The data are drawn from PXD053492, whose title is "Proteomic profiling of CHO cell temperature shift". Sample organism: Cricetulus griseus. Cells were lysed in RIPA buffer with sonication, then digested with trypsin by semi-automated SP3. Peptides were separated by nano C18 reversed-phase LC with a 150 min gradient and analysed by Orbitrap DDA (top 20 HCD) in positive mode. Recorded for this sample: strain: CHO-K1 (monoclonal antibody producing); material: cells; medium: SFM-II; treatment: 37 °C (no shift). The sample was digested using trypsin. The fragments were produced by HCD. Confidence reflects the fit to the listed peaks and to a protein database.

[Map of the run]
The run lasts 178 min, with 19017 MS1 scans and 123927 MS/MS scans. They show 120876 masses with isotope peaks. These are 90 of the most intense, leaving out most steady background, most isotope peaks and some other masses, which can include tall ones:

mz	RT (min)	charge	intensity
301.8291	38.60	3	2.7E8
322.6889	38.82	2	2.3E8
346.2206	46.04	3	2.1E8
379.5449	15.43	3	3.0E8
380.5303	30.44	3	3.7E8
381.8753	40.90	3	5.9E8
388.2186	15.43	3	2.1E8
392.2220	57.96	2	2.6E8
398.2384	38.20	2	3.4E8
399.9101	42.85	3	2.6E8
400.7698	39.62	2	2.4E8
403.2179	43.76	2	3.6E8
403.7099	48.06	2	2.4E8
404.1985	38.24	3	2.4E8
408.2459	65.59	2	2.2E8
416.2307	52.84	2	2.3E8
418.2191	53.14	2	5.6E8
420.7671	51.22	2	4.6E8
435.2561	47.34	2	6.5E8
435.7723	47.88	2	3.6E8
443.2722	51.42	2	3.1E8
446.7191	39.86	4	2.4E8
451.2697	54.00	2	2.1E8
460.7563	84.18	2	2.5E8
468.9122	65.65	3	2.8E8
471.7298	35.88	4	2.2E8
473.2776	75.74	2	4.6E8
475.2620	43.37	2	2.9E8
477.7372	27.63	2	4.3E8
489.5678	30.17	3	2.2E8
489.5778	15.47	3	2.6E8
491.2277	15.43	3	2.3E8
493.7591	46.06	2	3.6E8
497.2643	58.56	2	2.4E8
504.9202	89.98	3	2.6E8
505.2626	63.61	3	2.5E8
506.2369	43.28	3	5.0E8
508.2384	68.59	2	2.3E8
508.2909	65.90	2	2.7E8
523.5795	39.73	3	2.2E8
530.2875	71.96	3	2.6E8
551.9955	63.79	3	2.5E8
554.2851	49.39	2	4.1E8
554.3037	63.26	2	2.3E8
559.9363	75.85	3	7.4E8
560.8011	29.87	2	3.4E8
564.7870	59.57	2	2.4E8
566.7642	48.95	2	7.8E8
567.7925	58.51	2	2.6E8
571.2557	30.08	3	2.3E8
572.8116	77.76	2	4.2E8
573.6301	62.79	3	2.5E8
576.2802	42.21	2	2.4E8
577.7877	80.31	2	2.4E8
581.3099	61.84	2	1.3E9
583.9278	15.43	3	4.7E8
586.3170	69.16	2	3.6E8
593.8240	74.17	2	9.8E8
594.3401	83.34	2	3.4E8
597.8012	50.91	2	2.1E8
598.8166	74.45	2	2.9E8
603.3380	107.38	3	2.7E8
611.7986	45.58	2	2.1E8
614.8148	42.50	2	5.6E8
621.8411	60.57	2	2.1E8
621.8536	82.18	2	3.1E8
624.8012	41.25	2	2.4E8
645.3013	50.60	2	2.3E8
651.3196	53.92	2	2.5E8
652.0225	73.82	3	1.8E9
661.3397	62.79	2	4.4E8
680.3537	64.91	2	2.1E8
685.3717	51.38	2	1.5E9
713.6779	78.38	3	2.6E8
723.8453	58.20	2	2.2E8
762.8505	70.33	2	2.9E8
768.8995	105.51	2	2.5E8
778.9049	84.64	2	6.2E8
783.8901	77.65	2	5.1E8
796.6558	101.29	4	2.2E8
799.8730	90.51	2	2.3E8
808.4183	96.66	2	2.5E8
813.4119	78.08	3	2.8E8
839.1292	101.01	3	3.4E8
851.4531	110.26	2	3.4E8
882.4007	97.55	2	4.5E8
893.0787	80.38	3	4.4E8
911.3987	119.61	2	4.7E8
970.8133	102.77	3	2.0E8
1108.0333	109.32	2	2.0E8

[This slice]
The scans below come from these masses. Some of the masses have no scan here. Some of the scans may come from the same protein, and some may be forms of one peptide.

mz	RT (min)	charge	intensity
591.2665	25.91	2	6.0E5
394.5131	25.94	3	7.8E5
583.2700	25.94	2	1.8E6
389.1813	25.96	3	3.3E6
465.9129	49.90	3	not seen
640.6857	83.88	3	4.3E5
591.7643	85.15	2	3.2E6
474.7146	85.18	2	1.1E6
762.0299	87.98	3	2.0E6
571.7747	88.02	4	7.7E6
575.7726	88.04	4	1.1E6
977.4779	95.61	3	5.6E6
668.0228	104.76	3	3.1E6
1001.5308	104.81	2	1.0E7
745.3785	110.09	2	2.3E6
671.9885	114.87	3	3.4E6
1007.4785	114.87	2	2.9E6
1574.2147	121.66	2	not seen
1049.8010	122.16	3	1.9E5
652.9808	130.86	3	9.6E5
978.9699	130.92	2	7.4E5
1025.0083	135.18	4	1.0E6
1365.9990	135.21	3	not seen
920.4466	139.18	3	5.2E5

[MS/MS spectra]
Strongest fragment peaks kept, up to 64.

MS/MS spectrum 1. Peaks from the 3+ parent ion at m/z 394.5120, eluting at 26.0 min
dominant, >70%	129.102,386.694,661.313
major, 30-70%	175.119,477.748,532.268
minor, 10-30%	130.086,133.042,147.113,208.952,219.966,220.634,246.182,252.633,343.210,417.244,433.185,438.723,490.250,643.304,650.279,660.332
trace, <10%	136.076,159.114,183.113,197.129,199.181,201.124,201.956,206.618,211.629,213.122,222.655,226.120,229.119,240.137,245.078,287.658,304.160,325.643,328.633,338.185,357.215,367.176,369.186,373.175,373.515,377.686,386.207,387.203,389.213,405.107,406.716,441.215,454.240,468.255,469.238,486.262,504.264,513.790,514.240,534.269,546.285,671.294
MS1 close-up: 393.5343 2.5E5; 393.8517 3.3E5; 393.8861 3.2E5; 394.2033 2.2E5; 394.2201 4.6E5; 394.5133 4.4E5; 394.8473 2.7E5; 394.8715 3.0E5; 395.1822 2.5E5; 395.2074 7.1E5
Match: M[Oxidation]REVC[Carbamidomethyl]DEVK, 90%
Fragment annotation:
mz,ion
129.102,y1-H2O
133.042,imm. C(cam)
147.113,y1
490.250,y4
130.086,y1-NH3
650.279,y5
246.182,y2
433.185,b3
468.255,b4-CH4SO
369.186,b3-CH4SO
357.215,y3-H2O
325.643,y5++
514.240,b4-H2O

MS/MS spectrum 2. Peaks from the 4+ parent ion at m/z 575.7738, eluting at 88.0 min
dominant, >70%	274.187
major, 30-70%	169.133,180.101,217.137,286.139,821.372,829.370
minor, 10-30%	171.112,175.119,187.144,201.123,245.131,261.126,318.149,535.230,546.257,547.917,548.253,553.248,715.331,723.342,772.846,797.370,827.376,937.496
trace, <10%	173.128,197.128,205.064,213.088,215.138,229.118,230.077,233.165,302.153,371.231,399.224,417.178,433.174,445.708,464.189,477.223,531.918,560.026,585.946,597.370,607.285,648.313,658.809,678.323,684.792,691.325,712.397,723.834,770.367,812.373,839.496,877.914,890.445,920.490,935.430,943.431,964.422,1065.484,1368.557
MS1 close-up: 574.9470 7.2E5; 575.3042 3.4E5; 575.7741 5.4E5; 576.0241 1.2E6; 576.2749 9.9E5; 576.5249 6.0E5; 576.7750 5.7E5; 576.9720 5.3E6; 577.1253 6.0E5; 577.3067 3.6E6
Match: IM[Oxidation]GLDLPDGGHLTHGYMSDVR, 99%
Fragment annotation:
mz,ion
274.187,y2
821.372,y15++
286.139,int GLD
548.253,y15+++ iso1
547.917,y15+++
715.331,y13++
772.846,y14++
261.126,b2
827.376,y7
175.119,y1
546.257,b5
318.149,b3
197.128,b2-CH4SO
607.285,y5
464.189,int PDGGH
230.077,int DGG
812.373,y15-H2O++
935.430,y17++
877.914,y16++
1065.484,y9
433.174,int M[Oxidation]GLD
399.224,int GLDL
964.422,y8
477.223,y13+++

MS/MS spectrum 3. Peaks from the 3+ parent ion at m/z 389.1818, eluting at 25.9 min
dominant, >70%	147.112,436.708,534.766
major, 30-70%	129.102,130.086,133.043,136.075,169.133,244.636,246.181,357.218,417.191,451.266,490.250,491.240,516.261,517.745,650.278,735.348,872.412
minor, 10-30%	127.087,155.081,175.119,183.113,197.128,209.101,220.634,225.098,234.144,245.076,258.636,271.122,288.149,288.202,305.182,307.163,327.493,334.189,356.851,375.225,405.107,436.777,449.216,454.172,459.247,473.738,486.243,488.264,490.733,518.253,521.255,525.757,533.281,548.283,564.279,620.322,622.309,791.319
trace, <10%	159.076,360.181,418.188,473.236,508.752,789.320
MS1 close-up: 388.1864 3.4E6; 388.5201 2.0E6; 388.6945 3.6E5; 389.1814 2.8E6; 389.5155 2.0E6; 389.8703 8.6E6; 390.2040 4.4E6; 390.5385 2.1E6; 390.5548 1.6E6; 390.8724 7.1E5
Compared with scan 1, this peptide measures about 15.99 Da lighter. Shared peaks include that scan's y1, y2, y4 and y5. Moved by the same mass: that scan's b3 to 417.191.
Match: MREVC[Carbamidomethyl]DEVK, 99%
Fragment annotation:
mz,ion
147.112,y1
129.102,y1-H2O
133.043,imm. C(cam)
490.250,y4
516.261,b4
130.086,y1-NH3
246.181,y2
417.191,b3
650.278,y5
517.745,y8++
357.218,y3-H2O
258.636,b4++
488.264,a4
405.107,int C[Carbamidomethyl]DE
375.225,y3
288.149,b2
209.101,b3++
791.319,b6
271.122,b2-NH3
508.752,y8-H2O++
Further peaks fit a co-eluting peptide: VPVHDVTDASK [z=3] - b2 197.128, y2 234.144, y3 305.182, y5 521.255, b5 548.283, y6 620.322, y7 735.348, y8 872.412

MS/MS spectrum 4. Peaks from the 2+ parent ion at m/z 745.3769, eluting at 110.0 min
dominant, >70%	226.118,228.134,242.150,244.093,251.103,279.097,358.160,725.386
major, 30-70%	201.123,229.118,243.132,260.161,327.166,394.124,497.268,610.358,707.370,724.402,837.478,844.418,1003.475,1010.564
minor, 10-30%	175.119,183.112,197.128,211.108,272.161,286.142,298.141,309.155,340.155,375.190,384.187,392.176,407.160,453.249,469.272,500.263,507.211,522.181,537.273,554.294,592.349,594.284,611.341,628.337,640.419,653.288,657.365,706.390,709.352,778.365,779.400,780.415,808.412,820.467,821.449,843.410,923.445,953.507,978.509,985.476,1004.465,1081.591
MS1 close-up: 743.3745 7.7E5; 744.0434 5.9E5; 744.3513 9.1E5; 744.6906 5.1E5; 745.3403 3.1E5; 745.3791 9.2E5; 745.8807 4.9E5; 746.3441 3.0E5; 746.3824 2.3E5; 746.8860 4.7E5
Match: LNPQTGLIDYDQL, 99%
Fragment annotation:
mz,ion
242.150,y2-H2O
358.160,y3-NH3
228.134,b2
243.132,y2-NH3
327.166,int PQT
724.402,b7
610.358,int PQTGLI
707.370,b7-NH3
260.161,y2
837.478,b8
394.124,int DYD
309.155,int PQT-H2O
375.190,y3
407.160,int YDQ
272.161,int TGL
211.108,b2-NH3
594.284,b6-NH3
820.467,b8-NH3
522.181,int DYDQ
706.390,b7-H2O
507.211,int IDYD
653.288,y5
384.187,int PQTG
453.249,b4
554.294,b5
537.273,b5-NH3

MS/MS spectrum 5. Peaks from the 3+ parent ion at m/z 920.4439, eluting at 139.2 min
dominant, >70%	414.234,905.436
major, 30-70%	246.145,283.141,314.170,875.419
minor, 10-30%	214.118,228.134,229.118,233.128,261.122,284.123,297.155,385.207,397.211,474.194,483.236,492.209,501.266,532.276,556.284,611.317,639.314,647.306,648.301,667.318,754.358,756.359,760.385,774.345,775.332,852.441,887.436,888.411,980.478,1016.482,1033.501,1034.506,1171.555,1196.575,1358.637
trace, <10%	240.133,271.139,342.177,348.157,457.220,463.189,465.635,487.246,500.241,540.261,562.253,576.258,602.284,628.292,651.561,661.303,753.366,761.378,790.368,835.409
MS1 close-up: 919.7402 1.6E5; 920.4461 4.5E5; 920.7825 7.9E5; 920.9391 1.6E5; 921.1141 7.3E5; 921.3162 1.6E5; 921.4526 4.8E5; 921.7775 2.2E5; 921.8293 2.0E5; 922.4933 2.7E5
Match: ALEAFDLDPAQWGVNVQPYSGSPANL, 90%
Fragment annotation:
mz,ion
905.436,y9
414.234,y4
314.170,b3
875.419,b8
283.141,int PAN
246.145,y2
888.411,y9-NH3
385.207,b4
492.209,int PYSGS
297.155,int PAQ
647.306,b6
760.385,b7
1171.555,b11
284.123,int DPA
229.118,y2-NH3
397.211,y4-NH3
887.436,y9-H2O
214.118,int VN
228.134,y2-H2O
1034.506,y10 iso1
1033.501,y10
532.276,b5
483.236,int PAQW
233.128,int PY-CO
501.266,y5
261.122,int PY
348.157,int EAF
790.368,y8-H2O
271.139,int GVN
342.177,int NVQ
628.292,y7-NH3
457.220,int WGVN

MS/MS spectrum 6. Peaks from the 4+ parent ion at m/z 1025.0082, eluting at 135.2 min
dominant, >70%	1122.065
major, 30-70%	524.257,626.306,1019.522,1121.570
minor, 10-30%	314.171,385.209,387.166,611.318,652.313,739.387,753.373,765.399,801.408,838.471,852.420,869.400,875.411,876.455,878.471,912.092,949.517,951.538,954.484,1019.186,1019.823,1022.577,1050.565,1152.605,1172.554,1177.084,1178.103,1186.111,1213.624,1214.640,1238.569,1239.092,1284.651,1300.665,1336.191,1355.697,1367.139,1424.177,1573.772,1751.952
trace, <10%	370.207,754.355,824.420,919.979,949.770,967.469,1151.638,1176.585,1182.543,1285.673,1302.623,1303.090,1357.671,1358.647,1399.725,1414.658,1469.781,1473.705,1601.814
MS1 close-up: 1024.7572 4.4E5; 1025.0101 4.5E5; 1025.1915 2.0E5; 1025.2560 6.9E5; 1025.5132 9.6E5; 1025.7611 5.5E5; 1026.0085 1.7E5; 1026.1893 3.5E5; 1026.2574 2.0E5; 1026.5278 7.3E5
Against scan 5, the neutral mass is about 1337.69 Da heavier. Recurring here: scan 5's b3, b4 and b8.
Match: ALEAFDLDPAQWGVNVQPYSGSPAN[Deamidated]LAAYTALLQPHDR, 60%; ALEAFDLDPAQWGVNVQPYSGSPANLAAYTALLQPHDR as its M+1 isotope, 15%
Fragment annotation (first sequence):
mz,ion
1122.065,y21++
524.257,y4
652.313,y5
1177.084,y22-H2O++
949.517,y8
385.209,b4
1355.697,y12
876.455,y16++
1050.565,y9
1284.651,y11
314.171,b3
875.411,b8
1213.624,y10
765.399,y6
878.471,y7
1414.658,b13
370.207,int GVNV
919.979,y17++

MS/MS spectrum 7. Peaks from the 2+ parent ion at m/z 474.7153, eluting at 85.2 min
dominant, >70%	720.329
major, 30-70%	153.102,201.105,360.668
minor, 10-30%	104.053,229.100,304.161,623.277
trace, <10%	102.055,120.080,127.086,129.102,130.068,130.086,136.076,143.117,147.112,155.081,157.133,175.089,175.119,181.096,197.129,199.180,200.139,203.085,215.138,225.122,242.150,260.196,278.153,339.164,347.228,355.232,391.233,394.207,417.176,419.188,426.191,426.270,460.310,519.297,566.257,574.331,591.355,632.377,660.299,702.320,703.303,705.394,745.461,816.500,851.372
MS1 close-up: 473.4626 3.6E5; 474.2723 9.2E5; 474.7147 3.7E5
Match: PMPGFDER, 99%
Fragment annotation:
mz,ion
720.329,y6
201.105,a2
360.668,y6++
304.161,y2
229.100,b2
623.277,y5
104.053,imm. M
417.176,int PGFD
175.119,y1
851.372,y7
566.257,y4
155.081,int PG
120.080,imm. F
703.303,y6-NH3
426.191,y7++
419.188,y3
127.086,int PG-CO
702.320,y6-H2O
102.055,imm. E

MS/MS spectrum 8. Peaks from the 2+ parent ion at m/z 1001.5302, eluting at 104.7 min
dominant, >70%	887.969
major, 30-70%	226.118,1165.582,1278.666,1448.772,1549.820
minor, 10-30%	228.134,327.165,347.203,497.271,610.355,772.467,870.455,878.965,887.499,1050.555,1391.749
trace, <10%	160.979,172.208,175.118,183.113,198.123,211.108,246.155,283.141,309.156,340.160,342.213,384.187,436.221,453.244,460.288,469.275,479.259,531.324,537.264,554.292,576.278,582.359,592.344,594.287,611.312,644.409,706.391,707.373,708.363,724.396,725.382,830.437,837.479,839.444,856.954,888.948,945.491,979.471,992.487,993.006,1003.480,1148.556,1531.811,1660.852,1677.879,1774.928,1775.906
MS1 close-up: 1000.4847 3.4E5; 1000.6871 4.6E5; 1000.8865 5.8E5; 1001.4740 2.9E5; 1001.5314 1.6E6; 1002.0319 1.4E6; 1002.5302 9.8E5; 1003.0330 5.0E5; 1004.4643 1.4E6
Against scan 4, the neutral mass is about 512.31 Da heavier. The peaks in common include scan 4's b2, b4, b5, b7 and b8. Moved by the same mass: that scan's y2 to 772.467 (y7 here), y3 to 887.499 (y8 here), y5 to 1165.582 (y10 here).
Match: LNPQTGLIDYDQLALTAR, 99%
Fragment annotation:
mz,ion
887.969,y16++
1165.582,y10
1549.820,y14
1278.666,y11
1448.772,y13
226.118,int PQ
878.965,y16-H2O++
1050.555,y9
327.165,int PQT
772.467,y7
887.499,y8
1391.749,y12
497.271,int PQTGL
228.134,b2
347.203,y3
610.355,int PQTGLI
1774.928,y16
460.288,y4
531.324,y5
384.187,int PQTG
724.396,b7
707.373,b7-NH3
309.156,int PQT-H2O
175.118,y1
198.123,int PQ-CO
644.409,y6
246.155,y2
340.160,int NPQ
611.312,b6
594.287,b6-NH3
1677.879,y15
830.437,y15-H2O++
839.444,y15++
837.479,b8
1660.852,y15-NH3
211.108,b2-NH3
436.221,b4-NH3
554.292,b5
1531.811,y14-H2O
537.264,b5-NH3
706.391,b7-H2O
453.244,b4
1148.556,y10-NH3

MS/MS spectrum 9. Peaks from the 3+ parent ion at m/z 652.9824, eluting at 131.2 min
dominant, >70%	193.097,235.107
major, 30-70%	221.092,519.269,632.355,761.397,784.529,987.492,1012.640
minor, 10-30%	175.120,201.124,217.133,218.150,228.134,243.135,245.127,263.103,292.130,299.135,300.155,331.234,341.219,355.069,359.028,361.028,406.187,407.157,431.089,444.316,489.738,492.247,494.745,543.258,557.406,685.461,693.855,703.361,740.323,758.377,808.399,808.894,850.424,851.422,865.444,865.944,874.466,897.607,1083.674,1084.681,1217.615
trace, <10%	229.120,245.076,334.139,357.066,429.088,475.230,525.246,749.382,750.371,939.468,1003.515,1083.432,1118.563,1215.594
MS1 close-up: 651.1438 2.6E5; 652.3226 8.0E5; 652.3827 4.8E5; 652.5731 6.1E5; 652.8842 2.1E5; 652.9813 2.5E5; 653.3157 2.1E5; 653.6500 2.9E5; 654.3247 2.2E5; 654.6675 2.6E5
Match: YYGGAEVVDEIELLCQR, 99%
Fragment annotation:
mz,ion
761.397,y6
632.355,y5
519.269,y4
406.187,y3
175.120,y1
1217.615,y10
299.135,a2
874.466,y7
740.323,b7
1003.515,y8
1118.563,y9
750.371,y13-NH3++

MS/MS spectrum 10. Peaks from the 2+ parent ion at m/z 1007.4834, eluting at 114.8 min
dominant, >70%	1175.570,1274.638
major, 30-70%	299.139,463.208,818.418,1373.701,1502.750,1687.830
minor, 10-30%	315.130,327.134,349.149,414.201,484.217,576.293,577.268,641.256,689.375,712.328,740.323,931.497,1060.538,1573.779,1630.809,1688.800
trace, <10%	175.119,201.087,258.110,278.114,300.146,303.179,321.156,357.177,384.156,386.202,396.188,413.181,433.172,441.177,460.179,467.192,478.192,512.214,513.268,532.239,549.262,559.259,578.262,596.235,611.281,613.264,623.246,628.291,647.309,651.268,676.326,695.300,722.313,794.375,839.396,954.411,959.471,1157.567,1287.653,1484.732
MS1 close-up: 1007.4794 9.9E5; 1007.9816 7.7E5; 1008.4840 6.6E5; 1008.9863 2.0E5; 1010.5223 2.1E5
Relative to scan 9, this peptide measures about 57.03 Da heavier. Shared peaks include that scan's b7 and y1. Moved by the same mass: scan 9's y3 to 463.208, y4 to 576.293, y5 to 689.375, y6 to 818.418, y7 to 931.497.
Match: YYGGAEVVDEIELLC[Carbamidomethyl]QR, 99%
Fragment annotation:
mz,ion
1274.638,y10
1175.570,y9
1373.701,y11
818.418,y6
1687.830,y15
299.139,a2
463.208,y3
1502.750,y12
1060.538,y8
931.497,y7
576.293,y4
689.375,y5
740.323,b7
641.256,b6
349.149,int YGGA
484.217,a5
315.130,int GGAE
1573.779,y13
327.134,b2
712.328,a7
1630.809,y14
175.119,y1
384.156,b3
303.179,y2
613.264,a6
839.396,b8
722.313,b7-H2O
278.114,int YGG
623.246,b6-H2O
1157.567,y9-H2O
258.110,int GAE
357.177,int GAEV
441.177,b4
512.214,b5
1484.732,y12-H2O
559.259,y4-NH3
201.087,int AE
413.181,a4
954.411,b9

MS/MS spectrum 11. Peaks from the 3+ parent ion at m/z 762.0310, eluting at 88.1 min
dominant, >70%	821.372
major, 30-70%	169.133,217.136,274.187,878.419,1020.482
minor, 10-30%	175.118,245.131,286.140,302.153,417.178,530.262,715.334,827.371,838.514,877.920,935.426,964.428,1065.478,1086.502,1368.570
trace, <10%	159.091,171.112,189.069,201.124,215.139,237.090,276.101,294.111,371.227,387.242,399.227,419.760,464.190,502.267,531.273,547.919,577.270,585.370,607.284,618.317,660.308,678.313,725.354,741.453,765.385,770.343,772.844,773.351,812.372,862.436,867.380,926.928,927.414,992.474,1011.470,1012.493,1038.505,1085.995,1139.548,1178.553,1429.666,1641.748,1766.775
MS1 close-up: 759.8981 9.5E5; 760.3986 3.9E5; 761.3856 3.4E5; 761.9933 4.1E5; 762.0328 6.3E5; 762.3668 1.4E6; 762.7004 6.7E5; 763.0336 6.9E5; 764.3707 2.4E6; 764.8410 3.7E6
Compared with scan 2, this peptide measures about 15.99 Da lighter. Shared peaks include that scan's y7, y8, y9, y13++, y14++, y15++, y16++ and y17++. Shifted by that mass: scan 2's b2 to 245.131, b3 to 302.153, b5 to 530.262.
Match: IMGLDLPDGGHLTHGYMSDVR, 99%
Fragment annotation:
mz,ion
821.372,y15++
274.187,y2
217.136,a2
1020.482,y19++
878.419,y16++ iso1
877.920,y16++
302.153,b3
715.334,y13++
935.426,y17++
286.140,int GLD
245.131,b2
827.371,y7
1065.478,y9
530.262,b5
964.428,y8
1086.502,y20++ iso1
417.178,int MGLD
175.118,y1
1178.553,y10
812.372,y15-H2O++
1641.748,y15
1085.995,y20++
502.267,a5
577.270,int PDGGHL
773.351,y14++ iso1
926.928,y17-NH3++
171.112,int GL
772.844,y14++
1011.470,y19-H2O++
678.313,y12-NH3++
607.284,y5
215.139,int LT
770.343,y6
1429.666,y13
464.190,int PDGGH
189.069,int MG

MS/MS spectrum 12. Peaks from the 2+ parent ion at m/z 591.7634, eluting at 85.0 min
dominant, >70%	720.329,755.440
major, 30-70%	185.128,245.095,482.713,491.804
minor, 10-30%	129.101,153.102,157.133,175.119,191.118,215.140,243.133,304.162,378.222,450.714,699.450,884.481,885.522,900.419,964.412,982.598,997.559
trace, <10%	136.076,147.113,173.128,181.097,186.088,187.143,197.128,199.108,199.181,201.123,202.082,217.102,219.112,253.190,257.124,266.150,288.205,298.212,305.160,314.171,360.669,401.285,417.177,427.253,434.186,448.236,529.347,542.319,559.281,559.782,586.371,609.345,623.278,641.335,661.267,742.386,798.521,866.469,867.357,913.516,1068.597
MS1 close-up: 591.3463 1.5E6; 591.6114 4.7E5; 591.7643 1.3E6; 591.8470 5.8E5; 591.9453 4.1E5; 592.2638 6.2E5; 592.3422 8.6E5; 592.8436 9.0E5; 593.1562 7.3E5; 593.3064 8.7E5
Compared with scan 7, the neutral mass is about 234.10 Da heavier. The two peak together, so the shorter may have broken off the longer in the ion source. Recurring here: scan 7's y1, y2, y5, y6 and y6++.
Match: AFPM[Oxidation]PGFDER, 99%
Fragment annotation:
mz,ion
720.329,y6
482.713,y8++
304.162,y2
191.118,a2
964.412,y8
175.119,y1
900.419,y8-CH4SO
450.714,y8-CH4SO++
434.186,y7++
360.669,y6++
219.112,b2
867.357,y7
623.278,y5
417.177,int PGFD
661.267,int PM[Oxidation]PGFD
Further peaks fit a co-eluting peptide: IALEPEQILR [z=2] - b2 185.128, y2 288.205, b3 298.212, y3 401.285, b4 427.253, y4 529.347, y6 755.440, y7 884.481, y8 997.559, y9 1068.597

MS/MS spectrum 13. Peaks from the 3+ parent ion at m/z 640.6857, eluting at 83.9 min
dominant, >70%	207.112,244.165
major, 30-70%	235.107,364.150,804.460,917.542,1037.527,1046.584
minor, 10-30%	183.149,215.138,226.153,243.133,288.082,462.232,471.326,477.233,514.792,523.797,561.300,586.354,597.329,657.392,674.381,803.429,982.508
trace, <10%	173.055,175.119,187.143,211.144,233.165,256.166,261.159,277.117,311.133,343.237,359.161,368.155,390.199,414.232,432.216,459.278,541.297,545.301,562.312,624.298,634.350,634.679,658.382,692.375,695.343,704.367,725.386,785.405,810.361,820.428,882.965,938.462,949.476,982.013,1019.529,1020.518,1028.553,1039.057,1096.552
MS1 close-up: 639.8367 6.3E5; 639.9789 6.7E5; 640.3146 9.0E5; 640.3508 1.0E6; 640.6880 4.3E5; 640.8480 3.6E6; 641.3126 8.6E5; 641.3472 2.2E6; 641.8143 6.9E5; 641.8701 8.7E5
Match: unknown

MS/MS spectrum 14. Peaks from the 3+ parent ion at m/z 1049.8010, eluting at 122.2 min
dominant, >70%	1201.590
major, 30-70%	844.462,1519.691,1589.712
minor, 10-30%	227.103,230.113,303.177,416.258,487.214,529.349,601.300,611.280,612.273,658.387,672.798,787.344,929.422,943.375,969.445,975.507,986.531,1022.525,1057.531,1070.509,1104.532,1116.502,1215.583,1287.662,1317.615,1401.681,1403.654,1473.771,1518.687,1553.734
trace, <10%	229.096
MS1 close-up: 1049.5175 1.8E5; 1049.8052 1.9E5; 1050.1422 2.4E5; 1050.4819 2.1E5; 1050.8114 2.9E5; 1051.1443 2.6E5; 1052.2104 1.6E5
Match: TQAGEAAGGWTGQETLADSDPEMWELLQR, 90%
Fragment annotation:
mz,ion
1201.590,y9
1519.691,y12 iso1
1589.712,y13
844.462,y6
601.300,y9++
227.103,int PE
929.422,b10
1518.687,y12
1403.654,y11
975.507,y7
416.258,y3
303.177,y2
658.387,y5
529.349,y4
230.113,b2
1104.532,y8
487.214,b5
612.273,b7-NH3
611.280,b7-H2O

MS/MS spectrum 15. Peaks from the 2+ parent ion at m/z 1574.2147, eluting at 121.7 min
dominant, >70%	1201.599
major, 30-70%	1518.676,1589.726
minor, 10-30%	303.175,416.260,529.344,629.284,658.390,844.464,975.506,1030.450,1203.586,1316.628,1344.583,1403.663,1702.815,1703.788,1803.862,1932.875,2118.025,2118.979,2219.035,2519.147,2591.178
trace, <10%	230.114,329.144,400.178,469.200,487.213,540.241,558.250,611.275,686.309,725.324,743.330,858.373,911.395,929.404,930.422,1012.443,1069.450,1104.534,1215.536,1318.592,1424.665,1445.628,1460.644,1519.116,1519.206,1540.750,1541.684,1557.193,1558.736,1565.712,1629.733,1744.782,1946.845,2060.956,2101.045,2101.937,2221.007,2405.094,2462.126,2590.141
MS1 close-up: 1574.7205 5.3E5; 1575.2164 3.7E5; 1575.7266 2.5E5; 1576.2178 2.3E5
The same neutral mass as scan 14, in a different charge state. Shared peaks include that scan's y5, y6, y7, y8, y9, y11, y12 and y13.
Match: TQAGEAAGGWTGQETLADSDPEMWELLQR, 99%
Fragment annotation:
mz,ion
1201.599,y9
1589.726,y13
1518.676,y12
1403.663,y11
2219.035,y19
1803.862,y15
2519.147,y22
658.390,y5
416.260,y3
529.344,y4
844.464,y6
1932.875,y16
1702.815,y14
303.175,y2
975.506,y7
1316.628,y10
1030.450,b11
629.284,b7
1344.583,b14
558.250,b6
1558.736,b16
1565.712,prec-NH3++
611.275,b7-H2O
2405.094,y20
2590.141,y23
929.404,b10
2462.126,y21
230.114,b2
540.241,b6-H2O
911.395,b10-H2O
1012.443,b11-H2O
725.324,b9-H2O
1541.684,b16-NH3
1744.782,b18
1629.733,b17
1946.845,b20
1215.536,b13
1445.628,b15
743.330,b9
2060.956,y17
487.213,b5
329.144,int AGEA
469.200,b5-H2O
1104.534,y8
1069.450,b12-H2O
686.309,b8

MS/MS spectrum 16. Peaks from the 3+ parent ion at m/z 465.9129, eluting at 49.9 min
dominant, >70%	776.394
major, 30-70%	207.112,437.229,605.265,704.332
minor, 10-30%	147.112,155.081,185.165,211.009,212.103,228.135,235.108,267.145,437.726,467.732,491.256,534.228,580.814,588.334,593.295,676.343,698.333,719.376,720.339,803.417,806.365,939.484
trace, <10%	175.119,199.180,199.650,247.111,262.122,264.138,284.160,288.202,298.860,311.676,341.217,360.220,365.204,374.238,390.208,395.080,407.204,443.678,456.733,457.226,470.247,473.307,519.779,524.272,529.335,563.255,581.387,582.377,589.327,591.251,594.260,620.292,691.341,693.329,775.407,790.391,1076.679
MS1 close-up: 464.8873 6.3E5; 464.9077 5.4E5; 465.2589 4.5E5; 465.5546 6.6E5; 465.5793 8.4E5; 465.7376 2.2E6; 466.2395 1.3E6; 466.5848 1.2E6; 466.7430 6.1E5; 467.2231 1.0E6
Match: SFLLKDAETSQR as its M+1 isotope, 99%
Fragment annotation:
mz,ion
207.112,a2
806.365,y7
467.732,y8++
580.814,y10++
235.108,b2
491.256,y4
175.119,y1
691.341,y6
390.208,y3
524.272,y9++
620.292,y5

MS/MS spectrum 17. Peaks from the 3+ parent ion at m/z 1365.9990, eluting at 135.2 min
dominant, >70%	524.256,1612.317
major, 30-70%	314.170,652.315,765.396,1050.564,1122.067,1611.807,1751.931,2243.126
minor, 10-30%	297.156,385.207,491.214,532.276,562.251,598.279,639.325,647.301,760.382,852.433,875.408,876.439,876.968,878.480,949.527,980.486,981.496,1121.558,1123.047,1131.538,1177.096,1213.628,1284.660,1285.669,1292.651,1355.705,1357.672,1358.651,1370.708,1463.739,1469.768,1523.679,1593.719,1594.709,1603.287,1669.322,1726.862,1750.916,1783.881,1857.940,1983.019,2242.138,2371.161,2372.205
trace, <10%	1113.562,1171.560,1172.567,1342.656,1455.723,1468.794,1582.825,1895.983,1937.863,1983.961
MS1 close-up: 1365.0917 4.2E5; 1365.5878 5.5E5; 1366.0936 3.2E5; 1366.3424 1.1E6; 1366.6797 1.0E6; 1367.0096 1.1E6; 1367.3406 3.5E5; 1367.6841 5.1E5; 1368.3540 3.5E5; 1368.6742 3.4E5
Compared with scan 5, this peptide measures about 1336.67 Da heavier. The peaks in common include that scan's b3, b4, b5, b6, b7, b8 and b11. Shifted by that mass: scan 5's y2 to 1582.825 (y14 here), y4 to 1750.916 (y16 here), y9 to 2242.138 (y21 here).
Match: ALEAFDLDPAQWGVNVQPYSGSPANLAAYTALLQPHDR, 90%
Fragment annotation:
mz,ion
524.256,y4
2243.126,y21 iso1
652.315,y5
1751.931,y16 iso1
314.170,b3
1050.564,y9
765.396,y6
1355.705,y12
1285.669,y11 iso1
1284.660,y11
1213.628,y10
385.207,b4
875.408,b8
2242.138,y21
1750.916,y16
878.480,y7
949.527,y8
647.301,b6
1121.558,y21++
760.382,b7
297.156,int PAQ
1177.096,y22-NH3++
491.214,int FDLD
639.325,int PAQWGV
532.276,b5
1726.862,b16
1172.567,b11 iso1
1171.560,b11
1582.825,y14
1468.794,y13

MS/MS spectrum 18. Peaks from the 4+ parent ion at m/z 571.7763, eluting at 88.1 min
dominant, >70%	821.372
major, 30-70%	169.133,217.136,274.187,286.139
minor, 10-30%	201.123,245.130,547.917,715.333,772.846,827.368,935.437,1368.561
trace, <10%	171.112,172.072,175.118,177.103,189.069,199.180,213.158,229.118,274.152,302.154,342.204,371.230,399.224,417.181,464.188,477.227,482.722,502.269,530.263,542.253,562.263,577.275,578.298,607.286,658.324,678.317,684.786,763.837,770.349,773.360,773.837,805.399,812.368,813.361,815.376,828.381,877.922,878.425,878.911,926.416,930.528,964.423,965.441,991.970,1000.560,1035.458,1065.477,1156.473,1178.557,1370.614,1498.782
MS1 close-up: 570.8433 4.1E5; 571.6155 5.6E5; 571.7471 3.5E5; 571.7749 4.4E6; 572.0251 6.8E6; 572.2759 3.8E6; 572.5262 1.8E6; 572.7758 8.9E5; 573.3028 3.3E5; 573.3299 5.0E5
Same neutral mass as scan 11, at another charge and at about the same time. Shared peaks include that scan's y8, y9, y10, y13++, y14++, y15++, y16++ and y17++.
Match: IMGLDLPDGGHLTHGYMSDVR, 99%
Fragment annotation:
mz,ion
821.372,y15++
274.187,y2
217.136,a2
286.139,int GLD
547.917,y15+++
715.333,y13++
935.437,y17++
772.846,y14++
827.368,y7
201.123,int LD-CO
245.130,b2
1065.477,y9
878.425,y16++ iso1
171.112,int GL
964.423,y8
812.368,y15-H2O++
417.181,int MGLD
302.154,b3
877.922,y16++
189.069,int MG
1178.557,y10
577.275,int PDGGHL
464.188,int PDGGH
175.118,y1
678.317,y12-NH3++
229.118,int LD
502.269,a5
399.224,int GLDL
607.286,y5
530.263,b5
477.227,y13+++
482.722,y8++
342.204,int LDL
926.416,y17-H2O++
770.349,y6
763.837,y14-H2O++
991.970,y18++

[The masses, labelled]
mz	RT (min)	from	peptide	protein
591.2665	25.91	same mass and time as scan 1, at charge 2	M[Oxidation]REVC[Carbamidomethyl]DEVK	Shmt2
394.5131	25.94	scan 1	M[Oxidation]REVC[Carbamidomethyl]DEVK	Shmt2
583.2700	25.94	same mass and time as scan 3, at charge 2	MREVC[Carbamidomethyl]DEVK	Shmt2
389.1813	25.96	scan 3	MREVC[Carbamidomethyl]DEVK	Shmt2
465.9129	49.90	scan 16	SFLLKDAETSQR as its M+1 isotope	Shmt2
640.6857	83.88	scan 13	unlabelled	-
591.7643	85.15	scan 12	AFPM[Oxidation]PGFDER	Shmt2
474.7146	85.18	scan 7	PMPGFDER	Shmt2
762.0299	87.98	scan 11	IMGLDLPDGGHLTHGYMSDVR	Shmt2
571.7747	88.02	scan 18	IMGLDLPDGGHLTHGYMSDVR	Shmt2
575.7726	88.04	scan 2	IM[Oxidation]GLDLPDGGHLTHGYMSDVR	Shmt2
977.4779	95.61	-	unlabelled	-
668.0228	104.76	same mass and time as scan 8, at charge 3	LNPQTGLIDYDQLALTAR	Shmt2
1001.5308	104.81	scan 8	LNPQTGLIDYDQLALTAR	Shmt2
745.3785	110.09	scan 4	LNPQTGLIDYDQL	Shmt2
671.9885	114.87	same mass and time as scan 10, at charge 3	YYGGAEVVDEIELLC[Carbamidomethyl]QR	Shmt2
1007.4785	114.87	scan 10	YYGGAEVVDEIELLC[Carbamidomethyl]QR	Shmt2
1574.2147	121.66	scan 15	TQAGEAAGGWTGQETLADSDPEMWELLQR	Shmt2
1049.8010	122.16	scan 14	TQAGEAAGGWTGQETLADSDPEMWELLQR	Shmt2
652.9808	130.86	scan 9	YYGGAEVVDEIELLCQR	Shmt2
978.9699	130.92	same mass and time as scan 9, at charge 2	YYGGAEVVDEIELLCQR	Shmt2
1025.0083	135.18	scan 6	ALEAFDLDPAQWGVNVQPYSGSPAN[Deamidated]LAAYTALLQPHDR (uncertain)	Shmt2, if the peptide is right
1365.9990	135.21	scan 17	ALEAFDLDPAQWGVNVQPYSGSPANLAAYTALLQPHDR	Shmt2
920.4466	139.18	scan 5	ALEAFDLDPAQWGVNVQPYSGSPANL	Shmt2

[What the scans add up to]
- Scans 1, 2, 3, 4, 5, 7, 8, 9, 10, 11, 12, 14, 15, 16, 17 and 18: 11 peptides of Serine hydroxymethyltransferase (Shmt2, G3HW36). These scans cover residues 34-62, 105-121, 123-181, 197-214, 237-245, 470-481 and 495-504 of its 504 residues. Scan 6 may belong here too.